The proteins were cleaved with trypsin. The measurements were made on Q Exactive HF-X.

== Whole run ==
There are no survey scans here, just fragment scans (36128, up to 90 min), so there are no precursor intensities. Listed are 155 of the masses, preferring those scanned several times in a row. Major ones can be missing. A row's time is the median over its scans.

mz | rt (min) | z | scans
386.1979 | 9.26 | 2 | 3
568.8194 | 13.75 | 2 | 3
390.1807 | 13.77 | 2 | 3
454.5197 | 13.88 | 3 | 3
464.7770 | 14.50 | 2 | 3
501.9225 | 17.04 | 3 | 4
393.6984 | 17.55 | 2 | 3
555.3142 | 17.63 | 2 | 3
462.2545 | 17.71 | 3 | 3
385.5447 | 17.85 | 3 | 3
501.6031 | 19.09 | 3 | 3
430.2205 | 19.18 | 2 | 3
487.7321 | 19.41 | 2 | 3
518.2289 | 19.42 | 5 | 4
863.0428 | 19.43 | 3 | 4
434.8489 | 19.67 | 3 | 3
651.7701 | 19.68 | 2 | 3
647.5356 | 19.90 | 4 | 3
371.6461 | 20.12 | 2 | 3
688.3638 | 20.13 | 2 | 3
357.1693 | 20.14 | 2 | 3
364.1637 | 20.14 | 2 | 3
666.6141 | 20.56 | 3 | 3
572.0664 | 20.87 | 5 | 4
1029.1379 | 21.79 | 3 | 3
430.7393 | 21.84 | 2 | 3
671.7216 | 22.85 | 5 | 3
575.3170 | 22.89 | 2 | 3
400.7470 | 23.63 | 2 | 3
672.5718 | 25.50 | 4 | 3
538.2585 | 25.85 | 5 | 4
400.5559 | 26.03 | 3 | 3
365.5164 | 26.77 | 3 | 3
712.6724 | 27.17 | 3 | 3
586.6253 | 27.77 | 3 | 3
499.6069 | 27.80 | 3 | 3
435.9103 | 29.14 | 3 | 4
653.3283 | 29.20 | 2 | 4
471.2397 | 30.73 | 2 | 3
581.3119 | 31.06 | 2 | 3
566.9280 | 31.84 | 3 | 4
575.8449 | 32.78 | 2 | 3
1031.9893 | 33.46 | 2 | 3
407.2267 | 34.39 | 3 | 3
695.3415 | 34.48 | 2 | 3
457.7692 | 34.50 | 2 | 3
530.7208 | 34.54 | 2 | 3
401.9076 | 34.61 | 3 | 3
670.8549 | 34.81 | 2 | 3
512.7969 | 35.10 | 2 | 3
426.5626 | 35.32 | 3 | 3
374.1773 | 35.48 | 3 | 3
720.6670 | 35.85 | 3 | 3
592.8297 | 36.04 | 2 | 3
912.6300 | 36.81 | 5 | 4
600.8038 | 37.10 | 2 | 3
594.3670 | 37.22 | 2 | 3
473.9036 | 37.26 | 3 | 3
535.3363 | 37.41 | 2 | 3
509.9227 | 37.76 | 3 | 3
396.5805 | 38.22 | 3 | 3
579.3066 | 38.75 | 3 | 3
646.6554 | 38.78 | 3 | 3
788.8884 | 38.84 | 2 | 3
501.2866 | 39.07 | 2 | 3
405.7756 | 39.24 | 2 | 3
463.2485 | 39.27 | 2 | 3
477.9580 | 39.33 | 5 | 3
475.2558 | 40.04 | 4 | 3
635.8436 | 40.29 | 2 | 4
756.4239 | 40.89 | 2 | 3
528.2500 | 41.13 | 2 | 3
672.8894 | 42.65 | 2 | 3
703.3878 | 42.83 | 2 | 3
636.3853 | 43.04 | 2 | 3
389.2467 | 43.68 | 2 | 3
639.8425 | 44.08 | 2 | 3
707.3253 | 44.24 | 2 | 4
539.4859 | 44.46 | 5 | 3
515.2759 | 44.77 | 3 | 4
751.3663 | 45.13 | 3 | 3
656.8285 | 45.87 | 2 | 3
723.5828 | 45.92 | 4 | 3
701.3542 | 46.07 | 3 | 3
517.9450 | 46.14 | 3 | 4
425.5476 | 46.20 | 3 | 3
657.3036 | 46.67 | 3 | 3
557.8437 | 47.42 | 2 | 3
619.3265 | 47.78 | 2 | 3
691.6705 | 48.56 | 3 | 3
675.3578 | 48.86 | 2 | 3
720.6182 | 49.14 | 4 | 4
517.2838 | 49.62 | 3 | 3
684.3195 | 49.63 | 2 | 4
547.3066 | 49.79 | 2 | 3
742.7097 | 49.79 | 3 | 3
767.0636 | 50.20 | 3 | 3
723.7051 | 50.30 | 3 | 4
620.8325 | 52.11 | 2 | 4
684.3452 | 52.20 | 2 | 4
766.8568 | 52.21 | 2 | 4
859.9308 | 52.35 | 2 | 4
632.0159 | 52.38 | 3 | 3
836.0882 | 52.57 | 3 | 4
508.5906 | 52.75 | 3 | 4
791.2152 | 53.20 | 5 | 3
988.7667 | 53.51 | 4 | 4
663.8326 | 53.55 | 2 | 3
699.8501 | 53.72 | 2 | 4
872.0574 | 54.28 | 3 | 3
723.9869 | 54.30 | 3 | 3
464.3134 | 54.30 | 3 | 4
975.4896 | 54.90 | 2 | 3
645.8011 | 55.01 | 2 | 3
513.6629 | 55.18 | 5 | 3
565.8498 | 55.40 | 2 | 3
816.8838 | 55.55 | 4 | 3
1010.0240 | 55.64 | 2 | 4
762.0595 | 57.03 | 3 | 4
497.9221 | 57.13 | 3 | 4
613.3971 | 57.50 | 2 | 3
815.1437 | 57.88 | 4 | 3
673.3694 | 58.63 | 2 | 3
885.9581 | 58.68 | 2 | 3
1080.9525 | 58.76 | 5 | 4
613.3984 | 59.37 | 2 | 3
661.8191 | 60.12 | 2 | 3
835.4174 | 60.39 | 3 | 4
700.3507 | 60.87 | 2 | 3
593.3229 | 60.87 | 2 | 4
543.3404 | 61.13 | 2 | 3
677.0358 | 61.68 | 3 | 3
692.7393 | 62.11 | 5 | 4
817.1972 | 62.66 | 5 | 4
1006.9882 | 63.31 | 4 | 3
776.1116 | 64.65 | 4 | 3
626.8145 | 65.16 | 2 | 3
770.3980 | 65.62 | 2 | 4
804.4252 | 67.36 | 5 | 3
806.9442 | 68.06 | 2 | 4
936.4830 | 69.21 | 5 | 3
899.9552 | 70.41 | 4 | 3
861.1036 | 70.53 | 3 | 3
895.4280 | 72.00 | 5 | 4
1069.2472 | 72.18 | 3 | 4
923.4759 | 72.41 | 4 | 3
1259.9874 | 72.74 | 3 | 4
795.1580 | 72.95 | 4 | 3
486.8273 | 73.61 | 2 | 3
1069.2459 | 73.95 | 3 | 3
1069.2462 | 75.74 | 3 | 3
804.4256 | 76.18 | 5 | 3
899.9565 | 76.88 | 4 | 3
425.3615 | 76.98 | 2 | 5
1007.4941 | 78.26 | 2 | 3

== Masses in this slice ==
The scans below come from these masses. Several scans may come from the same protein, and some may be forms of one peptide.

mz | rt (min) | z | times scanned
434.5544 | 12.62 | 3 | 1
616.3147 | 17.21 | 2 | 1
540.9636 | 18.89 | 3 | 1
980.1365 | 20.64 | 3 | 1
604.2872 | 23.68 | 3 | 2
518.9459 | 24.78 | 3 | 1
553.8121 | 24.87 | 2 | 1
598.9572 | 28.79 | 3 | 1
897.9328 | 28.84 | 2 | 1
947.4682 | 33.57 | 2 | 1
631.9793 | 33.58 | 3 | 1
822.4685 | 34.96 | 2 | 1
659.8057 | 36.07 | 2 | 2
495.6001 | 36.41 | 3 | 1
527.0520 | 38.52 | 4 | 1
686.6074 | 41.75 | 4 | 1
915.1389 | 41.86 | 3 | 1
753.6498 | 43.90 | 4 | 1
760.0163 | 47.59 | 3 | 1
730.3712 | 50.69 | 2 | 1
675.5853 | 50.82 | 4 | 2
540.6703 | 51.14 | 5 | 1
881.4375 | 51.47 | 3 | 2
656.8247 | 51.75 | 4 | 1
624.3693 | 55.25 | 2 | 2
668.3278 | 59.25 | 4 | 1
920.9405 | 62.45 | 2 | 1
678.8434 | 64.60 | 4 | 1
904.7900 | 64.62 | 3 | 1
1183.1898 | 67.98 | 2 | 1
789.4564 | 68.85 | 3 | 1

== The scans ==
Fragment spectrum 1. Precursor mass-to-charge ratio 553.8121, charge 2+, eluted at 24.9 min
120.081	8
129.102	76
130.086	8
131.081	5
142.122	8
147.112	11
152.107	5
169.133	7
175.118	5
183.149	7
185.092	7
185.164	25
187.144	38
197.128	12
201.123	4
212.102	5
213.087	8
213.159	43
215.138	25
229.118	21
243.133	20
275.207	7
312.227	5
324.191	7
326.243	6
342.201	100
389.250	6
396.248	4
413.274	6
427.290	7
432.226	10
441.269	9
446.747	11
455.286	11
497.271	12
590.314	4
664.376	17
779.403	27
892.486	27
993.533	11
Ranking:
#1 LTLDFQNKK 99%
Peak labels: [(120.081, "Imm-F"), (129.102, "y1-H2O"), (130.086, "y1-NH3"), (147.112, "y1"), (187.144, "a2"), (197.128, "b2-H2O"), (215.138, "b2"), (275.207, "y2"), (389.250, "y3"), (446.747, "y7(2+)"), (497.271, "y8(2+)"), (590.314, "b5"), (664.376, "y5"), (779.403, "y6"), (892.486, "y7"), (993.533, "y8")]

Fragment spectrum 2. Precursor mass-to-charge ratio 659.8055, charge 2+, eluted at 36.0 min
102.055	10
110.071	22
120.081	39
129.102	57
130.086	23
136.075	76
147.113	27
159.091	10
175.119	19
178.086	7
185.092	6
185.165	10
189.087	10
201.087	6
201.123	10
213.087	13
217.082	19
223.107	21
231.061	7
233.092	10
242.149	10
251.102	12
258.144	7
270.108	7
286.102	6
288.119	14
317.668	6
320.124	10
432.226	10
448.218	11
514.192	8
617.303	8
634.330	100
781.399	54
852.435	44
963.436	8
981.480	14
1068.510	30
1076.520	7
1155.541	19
Ranking:
#1 YSSEAFPTNFR 99%
Peak labels: [(102.055, "Imm-E"), (120.081, "Imm-F"), (136.075, "Imm-Y"), (175.119, "y1"), (189.087, "internal-SE-CO"), (201.087, "internal-EA"), (217.082, "internal-SE"), (223.107, "a2"), (233.092, "b2-H2O"), (251.102, "b2"), (270.108, "internal-SEA-H2O"), (288.119, "internal-SEA"), (317.668, "y5(2+)"), (320.124, "b3-H2O"), (617.303, "y5-NH3"), (634.330, "y5"), (781.399, "y6"), (852.435, "y7"), (981.480, "y8"), (1068.510, "y9"), (1155.541, "y10")]

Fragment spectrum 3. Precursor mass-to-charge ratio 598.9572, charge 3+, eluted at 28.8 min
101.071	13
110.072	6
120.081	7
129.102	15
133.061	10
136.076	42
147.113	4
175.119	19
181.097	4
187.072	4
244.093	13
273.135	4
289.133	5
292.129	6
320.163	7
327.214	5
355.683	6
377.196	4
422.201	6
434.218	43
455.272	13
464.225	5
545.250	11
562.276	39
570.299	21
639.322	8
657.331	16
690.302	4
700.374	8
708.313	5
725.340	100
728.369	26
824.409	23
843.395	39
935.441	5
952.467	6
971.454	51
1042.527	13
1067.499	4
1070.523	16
Ranking:
#1 RGLQDSADQVYQGAMR 99%
Peak labels: [(101.071, "Imm-Q"), (136.076, "Imm-Y"), (175.119, "y1"), (187.072, "internal-AD"), (244.093, "internal-QD"), (289.133, "y2-NH3"), (292.129, "internal-YQ"), (320.163, "b6-H2O(2+)"), (327.214, "b3"), (355.683, "b7-H2O(2+)"), (377.196, "y3"), (422.201, "b8(2+)"), (434.218, "y4"), (455.272, "b4"), (545.250, "y5-NH3"), (562.276, "y5"), (570.299, "b5"), (639.322, "b6-H2O"), (657.331, "b6"), (700.374, "a7"), (708.313, "y6-NH3"), (725.340, "y6"), (728.369, "b7"), (824.409, "y7"), (843.395, "b8"), (935.441, "y8-NH3"), (952.467, "y8"), (971.454, "b9"), (1042.527, "a10"), (1067.499, "y9"), (1070.523, "b10")]

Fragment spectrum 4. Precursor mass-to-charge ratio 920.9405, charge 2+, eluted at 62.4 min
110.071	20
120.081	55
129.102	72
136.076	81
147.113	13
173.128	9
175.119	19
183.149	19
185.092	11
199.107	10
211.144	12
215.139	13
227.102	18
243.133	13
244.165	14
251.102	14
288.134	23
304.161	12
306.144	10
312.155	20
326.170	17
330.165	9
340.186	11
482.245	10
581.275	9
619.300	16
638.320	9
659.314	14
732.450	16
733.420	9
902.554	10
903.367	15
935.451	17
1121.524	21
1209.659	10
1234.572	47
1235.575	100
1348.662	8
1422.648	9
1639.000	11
Ranking:
#1 ASFLDSVSNMAVHGMFK 90%
Peak labels: [(110.071, "Imm-H"), (120.081, "Imm-F"), (129.102, "y1-H2O"), (147.113, "y1"), (288.134, "b3-H2O"), (306.144, "b3"), (482.245, "y4"), (619.300, "y5"), (1121.524, "y10"), (1422.648, "y13")]

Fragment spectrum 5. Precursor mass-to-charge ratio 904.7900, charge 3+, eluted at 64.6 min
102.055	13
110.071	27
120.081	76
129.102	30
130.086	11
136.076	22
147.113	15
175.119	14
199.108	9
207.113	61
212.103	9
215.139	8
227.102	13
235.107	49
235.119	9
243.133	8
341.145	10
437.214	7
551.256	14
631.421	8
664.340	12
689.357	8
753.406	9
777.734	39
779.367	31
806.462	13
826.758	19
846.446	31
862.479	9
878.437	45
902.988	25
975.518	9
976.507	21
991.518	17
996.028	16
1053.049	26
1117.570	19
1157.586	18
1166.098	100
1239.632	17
Ranking:
#1 SFFPENWLWKVEEVDRFSQLR 99%
Peak labels: [(102.055, "Imm-E"), (120.081, "Imm-F"), (175.119, "y1"), (199.108, "internal-PE-CO"), (207.113, "a2"), (227.102, "internal-PE"), (235.107, "b2"), (341.145, "internal-PEN"), (689.357, "y11(2+)"), (753.406, "y12(2+)"), (777.734, "y18(3+)"), (806.462, "y6"), (826.758, "y19(3+)"), (846.446, "y13(2+)"), (902.988, "y14(2+)"), (996.028, "y15(2+)"), (1053.049, "y16(2+)"), (1117.570, "y17(2+)"), (1157.586, "y18-NH3(2+)"), (1166.098, "y18(2+)"), (1239.632, "y19(2+)")]

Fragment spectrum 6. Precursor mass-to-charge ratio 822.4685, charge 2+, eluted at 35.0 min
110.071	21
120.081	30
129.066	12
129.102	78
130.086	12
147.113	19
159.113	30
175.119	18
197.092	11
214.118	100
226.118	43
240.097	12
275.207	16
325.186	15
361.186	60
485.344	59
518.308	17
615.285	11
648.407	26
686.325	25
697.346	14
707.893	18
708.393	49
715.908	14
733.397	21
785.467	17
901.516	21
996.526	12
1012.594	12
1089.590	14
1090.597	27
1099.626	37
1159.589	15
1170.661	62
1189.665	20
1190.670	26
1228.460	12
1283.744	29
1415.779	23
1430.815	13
Ranking:
#1 VNFLASNLHYPLKK 99%
Peak labels: [(110.071, "Imm-H"), (120.081, "Imm-F"), (129.102, "y1-H2O"), (130.086, "y1-NH3"), (147.113, "y1"), (197.092, "b2-NH3"), (214.118, "b2"), (275.207, "y2"), (361.186, "b3"), (485.344, "y4"), (648.407, "y5"), (715.908, "y12(2+)"), (785.467, "y6"), (996.526, "b9"), (1012.594, "y8"), (1099.626, "y9"), (1159.589, "b10"), (1170.661, "y10"), (1283.744, "y11"), (1430.815, "y12")]

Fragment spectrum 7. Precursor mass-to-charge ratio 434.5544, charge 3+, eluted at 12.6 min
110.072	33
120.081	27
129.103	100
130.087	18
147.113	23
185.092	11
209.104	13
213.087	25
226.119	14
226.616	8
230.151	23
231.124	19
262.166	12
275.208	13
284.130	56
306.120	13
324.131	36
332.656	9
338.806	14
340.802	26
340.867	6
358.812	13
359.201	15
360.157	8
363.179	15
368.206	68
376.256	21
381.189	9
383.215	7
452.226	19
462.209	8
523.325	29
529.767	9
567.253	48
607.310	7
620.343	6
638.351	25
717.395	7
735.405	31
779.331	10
Ranking:
#1 DKHADPDFTKK 99%
Peak labels: [(110.072, "Imm-H"), (120.081, "Imm-F"), (129.103, "y1-H2O"), (130.087, "y1-NH3"), (147.113, "y1"), (185.092, "internal-DP-CO"), (209.104, "internal-HA"), (213.087, "internal-DP"), (226.119, "b2-H2O"), (226.616, "b4(2+)"), (230.151, "internal-TK"), (262.166, "y4(2+)"), (275.208, "y2"), (284.130, "b5(2+)"), (324.131, "internal-HAD"), (332.656, "b6(2+)"), (359.201, "y6-H2O(2+)"), (360.157, "internal-PDF"), (363.179, "b3-H2O"), (368.206, "y6(2+)"), (376.256, "y3"), (381.189, "b3"), (452.226, "b4"), (523.325, "y4"), (529.767, "y9(2+)"), (567.253, "b5"), (620.343, "y5-H2O"), (638.351, "y5"), (717.395, "y6-H2O"), (735.405, "y6"), (779.331, "b7")]

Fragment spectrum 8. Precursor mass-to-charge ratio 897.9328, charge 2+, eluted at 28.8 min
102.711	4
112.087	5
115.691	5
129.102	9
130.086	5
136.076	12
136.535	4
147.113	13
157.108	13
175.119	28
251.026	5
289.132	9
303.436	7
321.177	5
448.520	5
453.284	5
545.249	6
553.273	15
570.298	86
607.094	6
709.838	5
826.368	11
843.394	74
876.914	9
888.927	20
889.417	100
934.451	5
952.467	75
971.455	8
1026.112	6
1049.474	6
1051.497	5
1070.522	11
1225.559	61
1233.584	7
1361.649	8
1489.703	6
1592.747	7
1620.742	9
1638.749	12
The same neutral mass as scan 3, in a different charge state and at about the same time. Recurring here: scan 3's b5, b8, b9, b10, y1 and y8.
Ranking:
#1 RGLQDSADQVYQGAMR 99%
Peak labels: [(112.087, "Imm-R-NH3"), (136.076, "Imm-Y"), (157.108, "y1-H2O"), (175.119, "y1"), (289.132, "y2-NH3"), (545.249, "y5-NH3"), (553.273, "b5-NH3"), (570.298, "b5"), (709.838, "b13(2+)"), (826.368, "b8-NH3"), (843.394, "b8"), (888.927, "precursor-H2O(2+)"), (889.417, "precursor-NH3(2+)"), (952.467, "y8"), (971.455, "b9"), (1049.474, "y9-H2O"), (1070.522, "b10"), (1225.559, "y11"), (1233.584, "b11"), (1361.649, "b12"), (1489.703, "b14"), (1592.747, "a15"), (1620.742, "b15"), (1638.749, "y15")]

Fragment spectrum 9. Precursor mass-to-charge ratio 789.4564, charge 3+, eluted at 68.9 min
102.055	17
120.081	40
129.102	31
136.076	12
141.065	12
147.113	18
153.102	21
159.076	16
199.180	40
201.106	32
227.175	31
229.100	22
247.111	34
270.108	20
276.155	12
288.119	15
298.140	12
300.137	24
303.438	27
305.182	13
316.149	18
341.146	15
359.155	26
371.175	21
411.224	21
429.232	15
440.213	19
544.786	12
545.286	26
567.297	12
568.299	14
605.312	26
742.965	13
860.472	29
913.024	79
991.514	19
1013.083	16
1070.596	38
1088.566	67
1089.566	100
Ranking:
#1 LLDSLPEDTRLILLN[Deamidated]AVALSAK 70%
Peak labels: [(102.055, "Imm-E"), (129.102, "y1-H2O"), (147.113, "y1"), (199.180, "a2"), (227.175, "b2"), (298.140, "internal-LDS-H2O"), (305.182, "y3"), (316.149, "internal-LDS"), (411.224, "b4-H2O"), (429.232, "b4"), (913.024, "y17(2+)"), (1013.083, "y19(2+)"), (1070.596, "y20(2+)")]

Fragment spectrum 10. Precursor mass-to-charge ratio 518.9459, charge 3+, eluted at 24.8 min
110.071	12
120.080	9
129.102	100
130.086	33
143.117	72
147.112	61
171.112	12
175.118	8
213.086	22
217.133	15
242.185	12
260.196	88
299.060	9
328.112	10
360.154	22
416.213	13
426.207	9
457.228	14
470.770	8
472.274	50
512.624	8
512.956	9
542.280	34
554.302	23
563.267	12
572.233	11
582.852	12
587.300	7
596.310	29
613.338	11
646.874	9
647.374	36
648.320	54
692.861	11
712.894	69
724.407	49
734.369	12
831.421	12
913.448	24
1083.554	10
Ranking:
#1 GLPRGDKPFDPDLK 99%
Peak labels: [(120.080, "Imm-F"), (129.102, "y1-H2O"), (130.086, "y1-NH3"), (143.117, "a2"), (147.112, "y1"), (171.112, "b2"), (213.086, "internal-DP"), (242.185, "y2-H2O"), (260.196, "y2"), (328.112, "internal-DPD"), (360.154, "internal-PFD"), (416.213, "y7(2+)"), (426.207, "internal-PRGD"), (472.274, "y4"), (542.280, "b10(2+)"), (554.302, "internal-PRGDK"), (572.233, "internal-PFDPD"), (587.300, "y5"), (596.310, "b6"), (648.320, "b12(2+)"), (692.861, "y12(2+)"), (724.407, "b7"), (734.369, "y6"), (831.421, "y7"), (1083.554, "b10")]

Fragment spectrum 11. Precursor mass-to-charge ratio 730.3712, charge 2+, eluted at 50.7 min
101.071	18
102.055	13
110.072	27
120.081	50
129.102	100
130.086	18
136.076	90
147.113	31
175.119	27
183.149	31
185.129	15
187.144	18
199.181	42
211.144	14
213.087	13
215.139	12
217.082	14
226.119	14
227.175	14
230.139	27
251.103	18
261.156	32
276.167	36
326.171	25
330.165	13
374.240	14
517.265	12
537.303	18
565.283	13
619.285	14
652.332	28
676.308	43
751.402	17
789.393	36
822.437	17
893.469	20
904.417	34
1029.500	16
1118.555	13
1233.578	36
Ranking:
#1 IIDTLDIGPMDTR 90%
Peak labels: [(175.119, "y1"), (199.181, "a2"), (227.175, "b2"), (276.167, "y2"), (330.165, "internal-IDT"), (619.285, "y5"), (676.308, "y6"), (789.393, "y7"), (904.417, "y8"), (1118.555, "y10"), (1233.578, "y11")]

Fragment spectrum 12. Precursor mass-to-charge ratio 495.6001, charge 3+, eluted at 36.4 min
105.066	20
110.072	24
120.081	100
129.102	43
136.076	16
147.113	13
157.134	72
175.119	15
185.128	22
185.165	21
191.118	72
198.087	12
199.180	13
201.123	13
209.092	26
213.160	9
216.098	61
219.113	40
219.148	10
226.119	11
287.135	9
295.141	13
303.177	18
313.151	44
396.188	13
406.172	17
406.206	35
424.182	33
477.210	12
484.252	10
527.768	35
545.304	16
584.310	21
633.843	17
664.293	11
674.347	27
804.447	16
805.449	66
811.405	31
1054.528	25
Ranking:
#1 AFVLSGVHELEQR 99%
Peak labels: [(110.072, "Imm-H"), (120.081, "Imm-F"), (175.119, "y1"), (185.165, "internal-VL-CO"), (191.118, "a2"), (201.123, "internal-LS"), (213.160, "internal-VL"), (219.113, "b2"), (303.177, "y2"), (406.206, "y6(2+)"), (484.252, "y8(2+)"), (527.768, "y9(2+)"), (545.304, "y4"), (584.310, "y10(2+)"), (633.843, "y11(2+)"), (674.347, "y5"), (811.405, "y6"), (1054.528, "y9")]

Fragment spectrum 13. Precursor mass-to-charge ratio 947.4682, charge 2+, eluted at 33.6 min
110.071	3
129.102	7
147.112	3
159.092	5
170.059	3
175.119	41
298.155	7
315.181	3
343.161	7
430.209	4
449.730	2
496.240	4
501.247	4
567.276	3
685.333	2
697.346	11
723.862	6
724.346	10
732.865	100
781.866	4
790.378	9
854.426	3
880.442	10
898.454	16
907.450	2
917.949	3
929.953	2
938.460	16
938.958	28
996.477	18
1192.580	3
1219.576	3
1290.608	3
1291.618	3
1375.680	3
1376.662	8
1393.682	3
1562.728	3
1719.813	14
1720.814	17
Ranking:
#1 WKDAPSPVDAAFRYDR 90%
Peak labels: [(159.092, "Imm-W"), (175.119, "y1"), (298.155, "b2-NH3"), (315.181, "b2"), (430.209, "b3"), (496.240, "internal-PSPVD"), (501.247, "b4"), (567.276, "internal-PSPVDA"), (685.333, "b6"), (697.346, "y12(2+)"), (723.862, "y13-H2O(2+)"), (724.346, "y13-NH3(2+)"), (732.865, "y13(2+)"), (781.866, "y14-NH3(2+)"), (790.378, "y14(2+)"), (854.426, "y15(2+)"), (880.442, "y7-H2O"), (898.454, "y7"), (938.460, "precursor-H2O(2+)"), (938.958, "precursor-NH3(2+)"), (996.477, "b9"), (1192.580, "y10-NH3"), (1375.680, "y12-H2O"), (1376.662, "y12-NH3"), (1393.682, "y12"), (1562.728, "y14-NH3"), (1719.813, "b15"), (1720.814, "b15 isotope")]

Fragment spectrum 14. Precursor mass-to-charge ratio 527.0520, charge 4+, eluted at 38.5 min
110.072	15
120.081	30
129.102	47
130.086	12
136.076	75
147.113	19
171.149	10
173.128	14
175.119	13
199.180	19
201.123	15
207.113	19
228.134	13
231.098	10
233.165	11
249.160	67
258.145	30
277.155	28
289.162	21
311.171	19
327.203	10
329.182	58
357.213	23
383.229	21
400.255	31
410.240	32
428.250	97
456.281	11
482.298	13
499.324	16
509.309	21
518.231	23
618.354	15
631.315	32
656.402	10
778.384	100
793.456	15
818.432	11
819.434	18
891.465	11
Ranking:
#1 LIKEGETVTEVIHGEPIIK 90%
Peak labels: [(110.072, "Imm-H"), (129.102, "y1-H2O"), (130.086, "y1-NH3"), (147.113, "y1"), (199.180, "a2"), (618.354, "y11(2+)"), (656.402, "y6"), (793.456, "y7"), (818.432, "b15(2+)")]

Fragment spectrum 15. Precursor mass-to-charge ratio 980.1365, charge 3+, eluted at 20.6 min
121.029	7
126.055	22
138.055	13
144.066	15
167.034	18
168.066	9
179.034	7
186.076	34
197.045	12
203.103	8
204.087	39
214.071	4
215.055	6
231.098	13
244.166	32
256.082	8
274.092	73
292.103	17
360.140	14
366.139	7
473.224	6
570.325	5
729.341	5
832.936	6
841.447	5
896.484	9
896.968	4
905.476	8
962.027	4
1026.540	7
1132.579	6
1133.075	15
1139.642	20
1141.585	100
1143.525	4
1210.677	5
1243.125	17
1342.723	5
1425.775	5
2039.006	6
Ranking:
#1 TEELQQQNTAPTNSPTKAVPK and O-linked sugar of composition HexNAc1Hex1NeuAc1 (+656.228 Da), position not fixed by the fragments 90%
Peak labels: [(138.055, "HexNAc fragment"), (144.066, "HexNAc fragment"), (168.066, "HexNAc-2H2O"), (186.076, "HexNAc-H2O"), (203.103, "a2"), (204.087, "HexNAc"), (231.098, "b2"), (244.166, "y2"), (274.092, "NeuAc-H2O"), (292.103, "NeuAc"), (360.140, "b3"), (366.139, "HexHexNAc"), (473.224, "b4"), (570.325, "y11(2+)"), (729.341, "b6"), (832.936, "y16-NH3(2+)"), (841.447, "y16(2+)"), (896.968, "y17-NH3(2+)"), (905.476, "y17(2+)"), (962.027, "y18(2+)"), (1026.540, "y19(2+)"), (1139.642, "y11"), (1141.585, "Y0(2+)"), (1143.525, "b10"), (1210.677, "y12"), (1243.125, "Y1(2+)"), (1425.775, "y14"), (2039.006, "b19")]

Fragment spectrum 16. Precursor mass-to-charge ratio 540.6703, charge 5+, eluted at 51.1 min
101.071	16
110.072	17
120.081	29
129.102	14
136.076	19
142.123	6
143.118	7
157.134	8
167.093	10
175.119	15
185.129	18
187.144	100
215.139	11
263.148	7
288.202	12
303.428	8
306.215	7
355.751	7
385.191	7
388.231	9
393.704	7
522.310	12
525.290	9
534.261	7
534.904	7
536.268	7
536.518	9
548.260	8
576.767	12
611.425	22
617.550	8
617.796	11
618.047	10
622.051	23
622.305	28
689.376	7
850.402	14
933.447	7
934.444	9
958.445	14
Ranking:
#1 TILDDLRTEDHFSVVD[Carbamidomethyl]FNHNVR 25%
#2 TILDDLRTEDH[Carbamidomethyl]FSVVDFNHNVR 10%
Peak labels under the best match: [(110.072, "Imm-H"), (120.081, "Imm-F"), (175.119, "y1"), (187.144, "a2"), (215.139, "b2"), (263.148, "y4(2+)"), (385.191, "y6-NH3(2+)"), (388.231, "y3"), (393.704, "y6(2+)"), (525.290, "y4"), (548.260, "y13(3+)"), (958.445, "y7")]

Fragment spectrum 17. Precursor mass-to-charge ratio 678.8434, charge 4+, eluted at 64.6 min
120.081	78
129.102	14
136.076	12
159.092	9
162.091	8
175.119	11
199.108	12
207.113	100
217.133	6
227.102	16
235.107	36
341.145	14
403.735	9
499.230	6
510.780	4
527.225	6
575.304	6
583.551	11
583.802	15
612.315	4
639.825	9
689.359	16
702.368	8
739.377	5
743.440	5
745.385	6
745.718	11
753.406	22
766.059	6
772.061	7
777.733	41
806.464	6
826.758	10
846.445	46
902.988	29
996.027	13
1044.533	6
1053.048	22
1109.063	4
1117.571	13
Same neutral mass as scan 5, in a different charge state and at about the same time. Recurring here: scan 5's y12(2+), y13(2+), y14(2+), y15(2+), y16(2+), y17(2+), y18(3+) and y19(3+).
Ranking:
#1 SFFPENWLWKVEEVDRFSQLR 99%
Peak labels: [(120.081, "Imm-F"), (159.092, "Imm-W"), (175.119, "y1"), (199.108, "internal-PE-CO"), (207.113, "a2"), (227.102, "internal-PE"), (235.107, "b2"), (341.145, "internal-PEN"), (403.735, "y6(2+)"), (510.780, "y8(2+)"), (527.225, "internal-PENW"), (575.304, "y9(2+)"), (583.551, "y18(4+)"), (583.802, "y18(4+) isotope"), (639.825, "y10(2+)"), (689.359, "y11(2+)"), (702.368, "y16(3+)"), (745.385, "y17(3+)"), (745.718, "y17(3+) isotope"), (753.406, "y12(2+)"), (777.733, "y18(3+)"), (806.464, "y6"), (826.758, "y19(3+)"), (846.445, "y13(2+)"), (902.988, "y14(2+)"), (996.027, "y15(2+)"), (1044.533, "y16-NH3(2+)"), (1053.048, "y16(2+)"), (1109.063, "y17-NH3(2+)"), (1117.571, "y17(2+)")]

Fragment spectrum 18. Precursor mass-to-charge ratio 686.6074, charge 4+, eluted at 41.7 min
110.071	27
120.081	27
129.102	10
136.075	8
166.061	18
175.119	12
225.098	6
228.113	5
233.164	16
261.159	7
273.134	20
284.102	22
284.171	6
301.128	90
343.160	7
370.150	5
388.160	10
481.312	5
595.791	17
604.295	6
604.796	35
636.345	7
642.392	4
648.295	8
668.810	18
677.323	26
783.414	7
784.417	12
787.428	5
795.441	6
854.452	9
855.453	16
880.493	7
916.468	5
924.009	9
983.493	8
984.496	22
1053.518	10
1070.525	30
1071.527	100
Ranking:
#1 IFTSDADFSGITNDHKLAVSQVIHK 60%
Peak labels: [(110.071, "Imm-H"), (120.081, "Imm-F"), (129.102, "y1-H2O"), (233.164, "a2"), (261.159, "b2"), (284.171, "y2"), (795.441, "y14(2+)"), (880.493, "y16(2+)"), (924.009, "y17(2+)")]

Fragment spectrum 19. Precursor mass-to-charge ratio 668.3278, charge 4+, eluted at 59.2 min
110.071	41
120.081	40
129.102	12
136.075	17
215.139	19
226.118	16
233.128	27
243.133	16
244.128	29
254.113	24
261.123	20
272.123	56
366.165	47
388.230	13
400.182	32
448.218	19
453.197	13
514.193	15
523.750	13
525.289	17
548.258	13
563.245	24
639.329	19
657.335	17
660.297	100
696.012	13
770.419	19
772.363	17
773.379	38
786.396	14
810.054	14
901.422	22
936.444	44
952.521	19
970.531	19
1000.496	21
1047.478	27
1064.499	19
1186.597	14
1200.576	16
Ranking:
#1 [Formyl]-TILDDLRTEDHFSVVDFNHNVR 15%
#2 T[Formyl]ILDDLRTEDHFSVVDFNHNVR 5%
#3 TILDDLRT[Formyl]EDHFSVVDFNHNVR 5%
Peak labels under the best match: [(110.071, "Imm-H"), (120.081, "Imm-F"), (215.139, "a2"), (243.133, "b2"), (388.230, "y3"), (525.289, "y4"), (639.329, "y5"), (772.363, "y19(3+)"), (786.396, "y6"), (810.054, "y20(3+)"), (901.422, "y7"), (1000.496, "y8"), (1064.499, "b18-H2O(2+)"), (1186.597, "y10"), (1200.576, "b10")]

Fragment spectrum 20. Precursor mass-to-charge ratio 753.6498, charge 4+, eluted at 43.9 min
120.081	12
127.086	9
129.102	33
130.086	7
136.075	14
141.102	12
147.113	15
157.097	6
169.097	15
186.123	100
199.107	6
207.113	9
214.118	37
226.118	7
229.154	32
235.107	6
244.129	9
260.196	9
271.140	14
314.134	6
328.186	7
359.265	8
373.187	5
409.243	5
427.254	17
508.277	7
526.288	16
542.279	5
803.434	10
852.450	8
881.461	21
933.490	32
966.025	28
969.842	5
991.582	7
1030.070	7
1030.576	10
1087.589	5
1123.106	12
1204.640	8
Ranking:
#1 NVGVSFYADKPEVTQEQKKEFLDVIK 99%
Peak labels: [(120.081, "Imm-F"), (129.102, "y1-H2O"), (130.086, "y1-NH3"), (136.075, "Imm-Y"), (147.113, "y1"), (157.097, "internal-VG"), (186.123, "a2"), (207.113, "internal-SF-CO"), (214.118, "b2"), (235.107, "internal-SF"), (244.129, "internal-DK"), (260.196, "y2"), (271.140, "b3"), (328.186, "internal-LDV"), (359.265, "y3"), (852.450, "y21(3+)"), (881.461, "y22(3+)"), (933.490, "y24(3+)"), (966.025, "y16(2+)"), (991.582, "y8"), (1030.070, "y17(2+)"), (1030.576, "y17(2+) isotope"), (1087.589, "y18(2+)"), (1123.106, "y19(2+)"), (1204.640, "y20(2+)")]

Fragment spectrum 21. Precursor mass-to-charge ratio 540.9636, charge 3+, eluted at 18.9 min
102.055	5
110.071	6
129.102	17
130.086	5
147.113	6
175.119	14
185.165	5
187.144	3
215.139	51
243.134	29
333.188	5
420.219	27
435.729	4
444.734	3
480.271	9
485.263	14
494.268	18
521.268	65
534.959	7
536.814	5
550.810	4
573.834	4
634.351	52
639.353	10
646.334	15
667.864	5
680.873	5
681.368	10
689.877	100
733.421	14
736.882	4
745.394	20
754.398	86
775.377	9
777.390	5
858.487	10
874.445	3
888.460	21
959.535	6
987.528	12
Ranking:
#1 IETMREKVLTSSAR 99%
Peak labels: [(102.055, "Imm-E"), (175.119, "y1"), (215.139, "a2"), (243.134, "b2"), (333.188, "y3"), (420.219, "y4"), (435.729, "b7-H2O(2+)"), (444.734, "b7(2+)"), (485.263, "b8-H2O(2+)"), (494.268, "b8(2+)"), (521.268, "y5"), (534.959, "precursor-H2O(3+)"), (550.810, "b9(2+)"), (573.834, "y10(2+)"), (634.351, "y6"), (639.353, "y11(2+)"), (680.873, "y12-H2O(2+)"), (681.368, "y12-NH3(2+)"), (689.877, "y12(2+)"), (733.421, "y7"), (745.394, "y13-H2O(2+)"), (754.398, "y13(2+)"), (888.460, "b7"), (959.535, "a8"), (987.528, "b8")]

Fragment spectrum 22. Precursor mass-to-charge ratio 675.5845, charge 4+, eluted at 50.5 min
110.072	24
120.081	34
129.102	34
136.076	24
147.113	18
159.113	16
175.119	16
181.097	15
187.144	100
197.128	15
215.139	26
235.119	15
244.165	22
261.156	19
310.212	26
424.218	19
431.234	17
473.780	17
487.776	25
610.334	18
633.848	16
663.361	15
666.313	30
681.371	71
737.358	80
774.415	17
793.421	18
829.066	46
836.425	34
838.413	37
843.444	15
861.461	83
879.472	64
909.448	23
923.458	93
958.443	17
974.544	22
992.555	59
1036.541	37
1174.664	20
Ranking:
#1 TILDDLRTEDHFSVVDFNH[Carbamidomethyl]NVR 30%
Peak labels: [(110.072, "Imm-H"), (120.081, "Imm-F"), (175.119, "y1"), (187.144, "a2"), (197.128, "b2-H2O"), (215.139, "b2"), (310.212, "b3-H2O"), (829.066, "y20(3+)"), (958.443, "y7")]

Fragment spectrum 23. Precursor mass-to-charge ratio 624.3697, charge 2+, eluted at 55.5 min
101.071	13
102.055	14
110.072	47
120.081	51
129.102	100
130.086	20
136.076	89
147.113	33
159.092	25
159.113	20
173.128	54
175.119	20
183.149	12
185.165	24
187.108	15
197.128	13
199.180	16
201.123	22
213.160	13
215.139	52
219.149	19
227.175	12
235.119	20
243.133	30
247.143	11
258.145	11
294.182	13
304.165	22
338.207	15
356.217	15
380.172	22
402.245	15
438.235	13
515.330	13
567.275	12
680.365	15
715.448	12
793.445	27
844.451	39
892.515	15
Ranking:
#1 EILVLLEYQK 99%
Peak labels: [(101.071, "Imm-Q"), (102.055, "a1"), (129.102, "y1-H2O"), (130.086, "y1-NH3"), (136.076, "Imm-Y"), (147.113, "y1"), (215.139, "a2"), (243.133, "b2"), (258.145, "y2-NH3"), (338.207, "b3-H2O"), (356.217, "b3"), (438.235, "y3"), (567.275, "y4"), (680.365, "y5"), (793.445, "y6"), (892.515, "y7")]

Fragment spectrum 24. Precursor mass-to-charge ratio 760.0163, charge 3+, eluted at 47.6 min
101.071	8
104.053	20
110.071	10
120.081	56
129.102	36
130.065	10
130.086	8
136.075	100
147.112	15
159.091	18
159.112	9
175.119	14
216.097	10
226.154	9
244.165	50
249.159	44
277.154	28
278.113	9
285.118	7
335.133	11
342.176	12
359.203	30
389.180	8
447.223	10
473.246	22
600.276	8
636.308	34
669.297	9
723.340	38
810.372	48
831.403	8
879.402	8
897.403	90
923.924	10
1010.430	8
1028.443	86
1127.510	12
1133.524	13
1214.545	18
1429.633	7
Ranking:
#1 LYTSPTWSQSVMSSSYNPSR 99%
Peak labels: [(101.071, "Imm-Q"), (104.053, "Imm-M"), (136.075, "Imm-Y"), (159.091, "Imm-W"), (175.119, "y1"), (216.097, "internal-SQ"), (249.159, "a2"), (277.154, "b2"), (278.113, "internal-YN"), (342.176, "y3-NH3"), (359.203, "y3"), (447.223, "b4-H2O"), (473.246, "y4"), (600.276, "internal-PTWSQ"), (636.308, "y5"), (723.340, "y6"), (810.372, "y7"), (831.403, "b7-H2O"), (897.403, "y8"), (1010.430, "y9-H2O"), (1028.443, "y9"), (1127.510, "y10"), (1133.524, "b10-H2O"), (1214.545, "y11"), (1429.633, "y13")]

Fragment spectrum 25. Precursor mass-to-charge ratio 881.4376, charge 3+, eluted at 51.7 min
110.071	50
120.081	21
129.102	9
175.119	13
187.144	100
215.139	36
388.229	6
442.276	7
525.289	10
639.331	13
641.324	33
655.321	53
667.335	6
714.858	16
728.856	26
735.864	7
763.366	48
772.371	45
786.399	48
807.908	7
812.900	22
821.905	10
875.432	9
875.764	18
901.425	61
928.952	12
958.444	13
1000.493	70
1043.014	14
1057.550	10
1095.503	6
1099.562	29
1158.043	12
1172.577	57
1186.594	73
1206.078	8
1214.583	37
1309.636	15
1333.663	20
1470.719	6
Ranking:
#1 TILDDLRTEDHFSVVDFNHNVR 99%
Peak labels: [(110.071, "Imm-H"), (120.081, "Imm-F"), (175.119, "y1"), (187.144, "a2"), (215.139, "b2"), (388.229, "y3"), (525.289, "y4"), (639.331, "y5"), (655.321, "b11(2+)"), (667.335, "y11(2+)"), (728.856, "b12(2+)"), (735.864, "y12(2+)"), (763.366, "b13-H2O(2+)"), (772.371, "b13(2+)"), (786.399, "y6"), (812.900, "b14-H2O(2+)"), (821.905, "b14(2+)"), (875.432, "precursor-H2O(3+)"), (875.764, "precursor-NH3(3+)"), (901.425, "y7"), (928.952, "b16(2+)"), (1000.493, "y8"), (1043.014, "y17(2+)"), (1057.550, "b9"), (1099.562, "y9"), (1158.043, "y19(2+)"), (1172.577, "b10"), (1186.594, "y10"), (1206.078, "y20-NH3(2+)"), (1214.583, "y20(2+)"), (1309.636, "b11"), (1333.663, "y11"), (1470.719, "y12")]

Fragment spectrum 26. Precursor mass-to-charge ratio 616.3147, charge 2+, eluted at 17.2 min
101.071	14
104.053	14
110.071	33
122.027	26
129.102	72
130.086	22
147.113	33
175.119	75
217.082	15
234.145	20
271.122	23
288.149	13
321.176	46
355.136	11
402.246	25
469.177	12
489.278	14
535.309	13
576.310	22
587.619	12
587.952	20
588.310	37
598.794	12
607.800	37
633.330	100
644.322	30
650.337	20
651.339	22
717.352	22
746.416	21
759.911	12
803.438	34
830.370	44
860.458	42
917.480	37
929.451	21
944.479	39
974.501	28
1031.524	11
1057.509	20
Ranking:
#1 MRNLEGEVQR 99%
Peak labels: [(101.071, "Imm-Q"), (104.053, "Imm-M"), (175.119, "y1"), (271.122, "b2-NH3"), (288.149, "b2"), (402.246, "y3"), (588.310, "y5"), (607.800, "precursor-NH3(2+)"), (644.322, "b5"), (717.352, "y6"), (929.451, "b8"), (944.479, "y8"), (1057.509, "b9")]

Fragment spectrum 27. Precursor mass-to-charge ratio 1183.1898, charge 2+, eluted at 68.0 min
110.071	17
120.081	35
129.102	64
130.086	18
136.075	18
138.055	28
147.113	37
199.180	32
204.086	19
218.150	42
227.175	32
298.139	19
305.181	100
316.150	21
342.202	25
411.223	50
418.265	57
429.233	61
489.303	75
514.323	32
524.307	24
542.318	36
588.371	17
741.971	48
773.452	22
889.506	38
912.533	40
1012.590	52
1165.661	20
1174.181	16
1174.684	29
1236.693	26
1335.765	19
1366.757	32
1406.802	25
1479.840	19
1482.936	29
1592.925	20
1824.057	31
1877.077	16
Ranking:
#1 LLDSLPEDTRLILLNAVALSAK 99%
Peak labels: [(129.102, "y1-H2O"), (130.086, "y1-NH3"), (147.113, "y1"), (199.180, "a2"), (218.150, "y2"), (227.175, "b2"), (298.139, "internal-LDS-H2O"), (305.181, "y3"), (316.150, "internal-LDS"), (342.202, "b3"), (411.223, "b4-H2O"), (418.265, "y4"), (429.233, "b4"), (489.303, "y5"), (514.323, "a5"), (524.307, "b5-H2O"), (542.318, "b5"), (588.371, "y6"), (741.971, "y14(2+)"), (773.452, "y8"), (889.506, "b16(2+)"), (912.533, "y17(2+)"), (1012.590, "y19(2+)"), (1174.181, "precursor-H2O(2+)"), (1174.684, "precursor-NH3(2+)"), (1366.757, "b12"), (1479.840, "b13"), (1482.936, "y14"), (1592.925, "b14"), (1824.057, "y17"), (1877.077, "b17")]

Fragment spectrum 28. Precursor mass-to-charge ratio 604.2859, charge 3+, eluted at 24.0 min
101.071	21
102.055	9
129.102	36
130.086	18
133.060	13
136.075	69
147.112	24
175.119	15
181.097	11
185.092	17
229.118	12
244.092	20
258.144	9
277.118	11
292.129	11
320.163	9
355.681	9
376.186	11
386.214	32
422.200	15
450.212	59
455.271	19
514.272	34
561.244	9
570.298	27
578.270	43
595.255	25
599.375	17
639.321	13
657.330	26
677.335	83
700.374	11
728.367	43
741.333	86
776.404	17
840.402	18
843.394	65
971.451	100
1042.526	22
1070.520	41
Compared with scan 8, the neutral mass is about 15.98 Da heavier. Shared peaks include that scan's b5, b8, b9, b10 and y1.
Ranking:
#1 RGLQDSADQVYQGAM[Oxidation]R 99%
Peak labels: [(101.071, "Imm-Q"), (136.075, "Imm-Y"), (175.119, "y1"), (244.092, "internal-QD"), (292.129, "internal-YQ"), (320.163, "b6-H2O(2+)"), (355.681, "b7-H2O(2+)"), (386.214, "y4-CH4SO"), (422.200, "b8(2+)"), (450.212, "y4"), (455.271, "b4"), (514.272, "y5-CH4SO"), (561.244, "y5-NH3"), (570.298, "b5"), (578.270, "y5"), (639.321, "b6-H2O"), (657.330, "b6"), (677.335, "y6-CH4SO"), (700.374, "a7"), (728.367, "b7"), (741.333, "y6"), (776.404, "y7-CH4SO"), (840.402, "y7"), (843.394, "b8"), (971.451, "b9"), (1042.526, "a10"), (1070.520, "b10")]

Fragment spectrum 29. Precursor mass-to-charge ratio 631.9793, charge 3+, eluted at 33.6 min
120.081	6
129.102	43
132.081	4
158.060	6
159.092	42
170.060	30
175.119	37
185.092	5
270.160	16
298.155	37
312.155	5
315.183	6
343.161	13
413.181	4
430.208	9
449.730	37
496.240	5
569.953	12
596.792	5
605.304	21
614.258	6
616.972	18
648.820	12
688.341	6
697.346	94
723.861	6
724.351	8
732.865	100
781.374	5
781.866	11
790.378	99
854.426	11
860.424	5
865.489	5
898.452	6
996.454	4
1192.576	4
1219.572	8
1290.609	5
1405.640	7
Same neutral mass as scan 13, at another charge and at about the same time. Recurring here: that scan's b2, b3, y1, y7, y12(2+), y13(2+), y14(2+) and y15(2+).
Ranking:
#1 WKDAPSPVDAAFRYDR 99%
Peak labels: [(120.081, "Imm-F"), (159.092, "Imm-W"), (175.119, "y1"), (185.092, "internal-PS"), (298.155, "b2-NH3"), (312.155, "internal-PVD"), (315.183, "b2"), (413.181, "b3-NH3"), (430.208, "b3"), (449.730, "y7(2+)"), (496.240, "internal-PSPVD"), (569.953, "y15(3+)"), (596.792, "y10-NH3(2+)"), (605.304, "y10(2+)"), (648.820, "y11(2+)"), (688.341, "y12-H2O(2+)"), (697.346, "y12(2+)"), (723.861, "y13-H2O(2+)"), (724.351, "y13-NH3(2+)"), (732.865, "y13(2+)"), (781.374, "y14-H2O(2+)"), (781.866, "y14-NH3(2+)"), (790.378, "y14(2+)"), (854.426, "y15(2+)"), (898.452, "y7"), (996.454, "y8-NH3"), (1192.576, "y10-NH3")]

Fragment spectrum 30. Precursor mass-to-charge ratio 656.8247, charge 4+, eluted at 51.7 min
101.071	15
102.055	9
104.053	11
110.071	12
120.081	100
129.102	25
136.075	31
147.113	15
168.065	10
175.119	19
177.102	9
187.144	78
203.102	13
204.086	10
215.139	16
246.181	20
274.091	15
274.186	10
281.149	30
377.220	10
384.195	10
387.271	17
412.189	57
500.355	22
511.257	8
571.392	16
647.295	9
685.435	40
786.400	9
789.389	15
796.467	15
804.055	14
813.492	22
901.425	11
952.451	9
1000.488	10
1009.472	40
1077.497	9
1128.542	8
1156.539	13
Ranking:
#1 TILD[Dehydrated]DLRTEDHFSVVDFNHNVR 5%
#2 TILDD[Dehydrated]LRTEDHFSVVDFNHNVR 5%
#3 TILDDLRTED[Dehydrated]HFSVVDFNHNVR 5%
#4 TILDDLRT[Dehydrated]EDHFSVVDFNHNVR 5%
Peak labels under the best match: [(102.055, "Imm-E"), (110.071, "Imm-H"), (120.081, "Imm-F"), (175.119, "y1"), (187.144, "a2"), (215.139, "b2"), (274.186, "y2"), (786.400, "y6"), (804.055, "y20(3+)"), (901.425, "y7"), (1000.488, "y8")]

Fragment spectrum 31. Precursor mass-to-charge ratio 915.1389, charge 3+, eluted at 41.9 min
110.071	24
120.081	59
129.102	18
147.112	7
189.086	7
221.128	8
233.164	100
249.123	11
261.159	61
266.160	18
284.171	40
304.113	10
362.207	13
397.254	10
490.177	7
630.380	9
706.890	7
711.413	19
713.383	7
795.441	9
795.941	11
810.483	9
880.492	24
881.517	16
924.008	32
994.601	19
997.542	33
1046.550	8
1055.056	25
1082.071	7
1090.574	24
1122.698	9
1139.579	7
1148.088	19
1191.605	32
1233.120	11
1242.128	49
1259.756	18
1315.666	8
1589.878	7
Ranking:
#1 IFTSDADFSGITNDHKLAVSQVIHK 99%
Peak labels: [(110.071, "Imm-H"), (120.081, "Imm-F"), (129.102, "y1-H2O"), (147.112, "y1"), (189.086, "internal-TS"), (221.128, "internal-FT-CO"), (233.164, "a2"), (249.123, "internal-FT"), (261.159, "b2"), (266.160, "y2-H2O"), (284.171, "y2"), (304.113, "internal-TSD"), (362.207, "b3"), (397.254, "y3"), (630.380, "y11(2+)"), (711.413, "y6"), (795.441, "y14(2+)"), (795.941, "y14(2+) isotope"), (810.483, "y7"), (880.492, "y16(2+)"), (881.517, "y8"), (924.008, "y17(2+)"), (994.601, "y9"), (997.542, "y18(2+)"), (1046.550, "y19-NH3(2+)"), (1055.056, "y19(2+)"), (1090.574, "y20(2+)"), (1122.698, "y10"), (1139.579, "y21-NH3(2+)"), (1148.088, "y21(2+)"), (1191.605, "y22(2+)"), (1233.120, "y23-H2O(2+)"), (1242.128, "y23(2+)"), (1259.756, "y11"), (1315.666, "y24(2+)"), (1589.878, "y14")]

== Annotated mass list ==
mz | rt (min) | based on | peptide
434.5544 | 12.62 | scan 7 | DKHADPDFTKK
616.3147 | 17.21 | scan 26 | MRNLEGEVQR
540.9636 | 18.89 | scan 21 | IETMREKVLTSSAR
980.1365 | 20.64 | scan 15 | TEELQQQNTAPTNSPTKAVPK, carrying O-linked sugar of composition HexNAc1Hex1NeuAc1 (+656.228 Da) at an undetermined site
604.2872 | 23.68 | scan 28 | RGLQDSADQVYQGAM[Oxidation]R
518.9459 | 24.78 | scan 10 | GLPRGDKPFDPDLK
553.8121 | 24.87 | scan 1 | LTLDFQNKK
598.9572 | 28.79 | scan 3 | RGLQDSADQVYQGAMR
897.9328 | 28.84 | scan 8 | RGLQDSADQVYQGAMR
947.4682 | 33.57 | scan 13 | WKDAPSPVDAAFRYDR
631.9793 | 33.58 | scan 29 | WKDAPSPVDAAFRYDR
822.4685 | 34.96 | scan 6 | VNFLASNLHYPLKK
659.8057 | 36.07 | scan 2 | YSSEAFPTNFR
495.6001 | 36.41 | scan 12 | AFVLSGVHELEQR
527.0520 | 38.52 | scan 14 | LIKEGETVTEVIHGEPIIK
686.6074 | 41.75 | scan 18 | IFTSDADFSGITNDHKLAVSQVIHK (uncertain)
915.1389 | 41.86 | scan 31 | IFTSDADFSGITNDHKLAVSQVIHK
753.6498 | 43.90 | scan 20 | NVGVSFYADKPEVTQEQKKEFLDVIK
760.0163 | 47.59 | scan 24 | LYTSPTWSQSVMSSSYNPSR
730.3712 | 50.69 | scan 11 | IIDTLDIGPMDTR
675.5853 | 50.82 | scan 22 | TILDDLRTEDHFSVVDFNH[Carbamidomethyl]NVR (only a guess)
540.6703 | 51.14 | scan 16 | TILDDLRTEDHFSVVD[Carbamidomethyl]FNHNVR (only a guess)
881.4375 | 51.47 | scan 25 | TILDDLRTEDHFSVVDFNHNVR
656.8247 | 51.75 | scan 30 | TILD[Dehydrated]DLRTEDHFSVVDFNHNVR (only a guess)
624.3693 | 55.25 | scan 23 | EILVLLEYQK
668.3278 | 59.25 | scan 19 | [Formyl]-TILDDLRTEDHFSVVDFNHNVR (only a guess)
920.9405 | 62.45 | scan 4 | ASFLDSVSNMAVHGMFK
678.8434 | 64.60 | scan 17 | SFFPENWLWKVEEVDRFSQLR
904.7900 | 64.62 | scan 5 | SFFPENWLWKVEEVDRFSQLR
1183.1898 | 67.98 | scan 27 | LLDSLPEDTRLILLNAVALSAK
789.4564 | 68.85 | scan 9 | LLDSLPEDTRLILLN[Deamidated]AVALSAK (uncertain)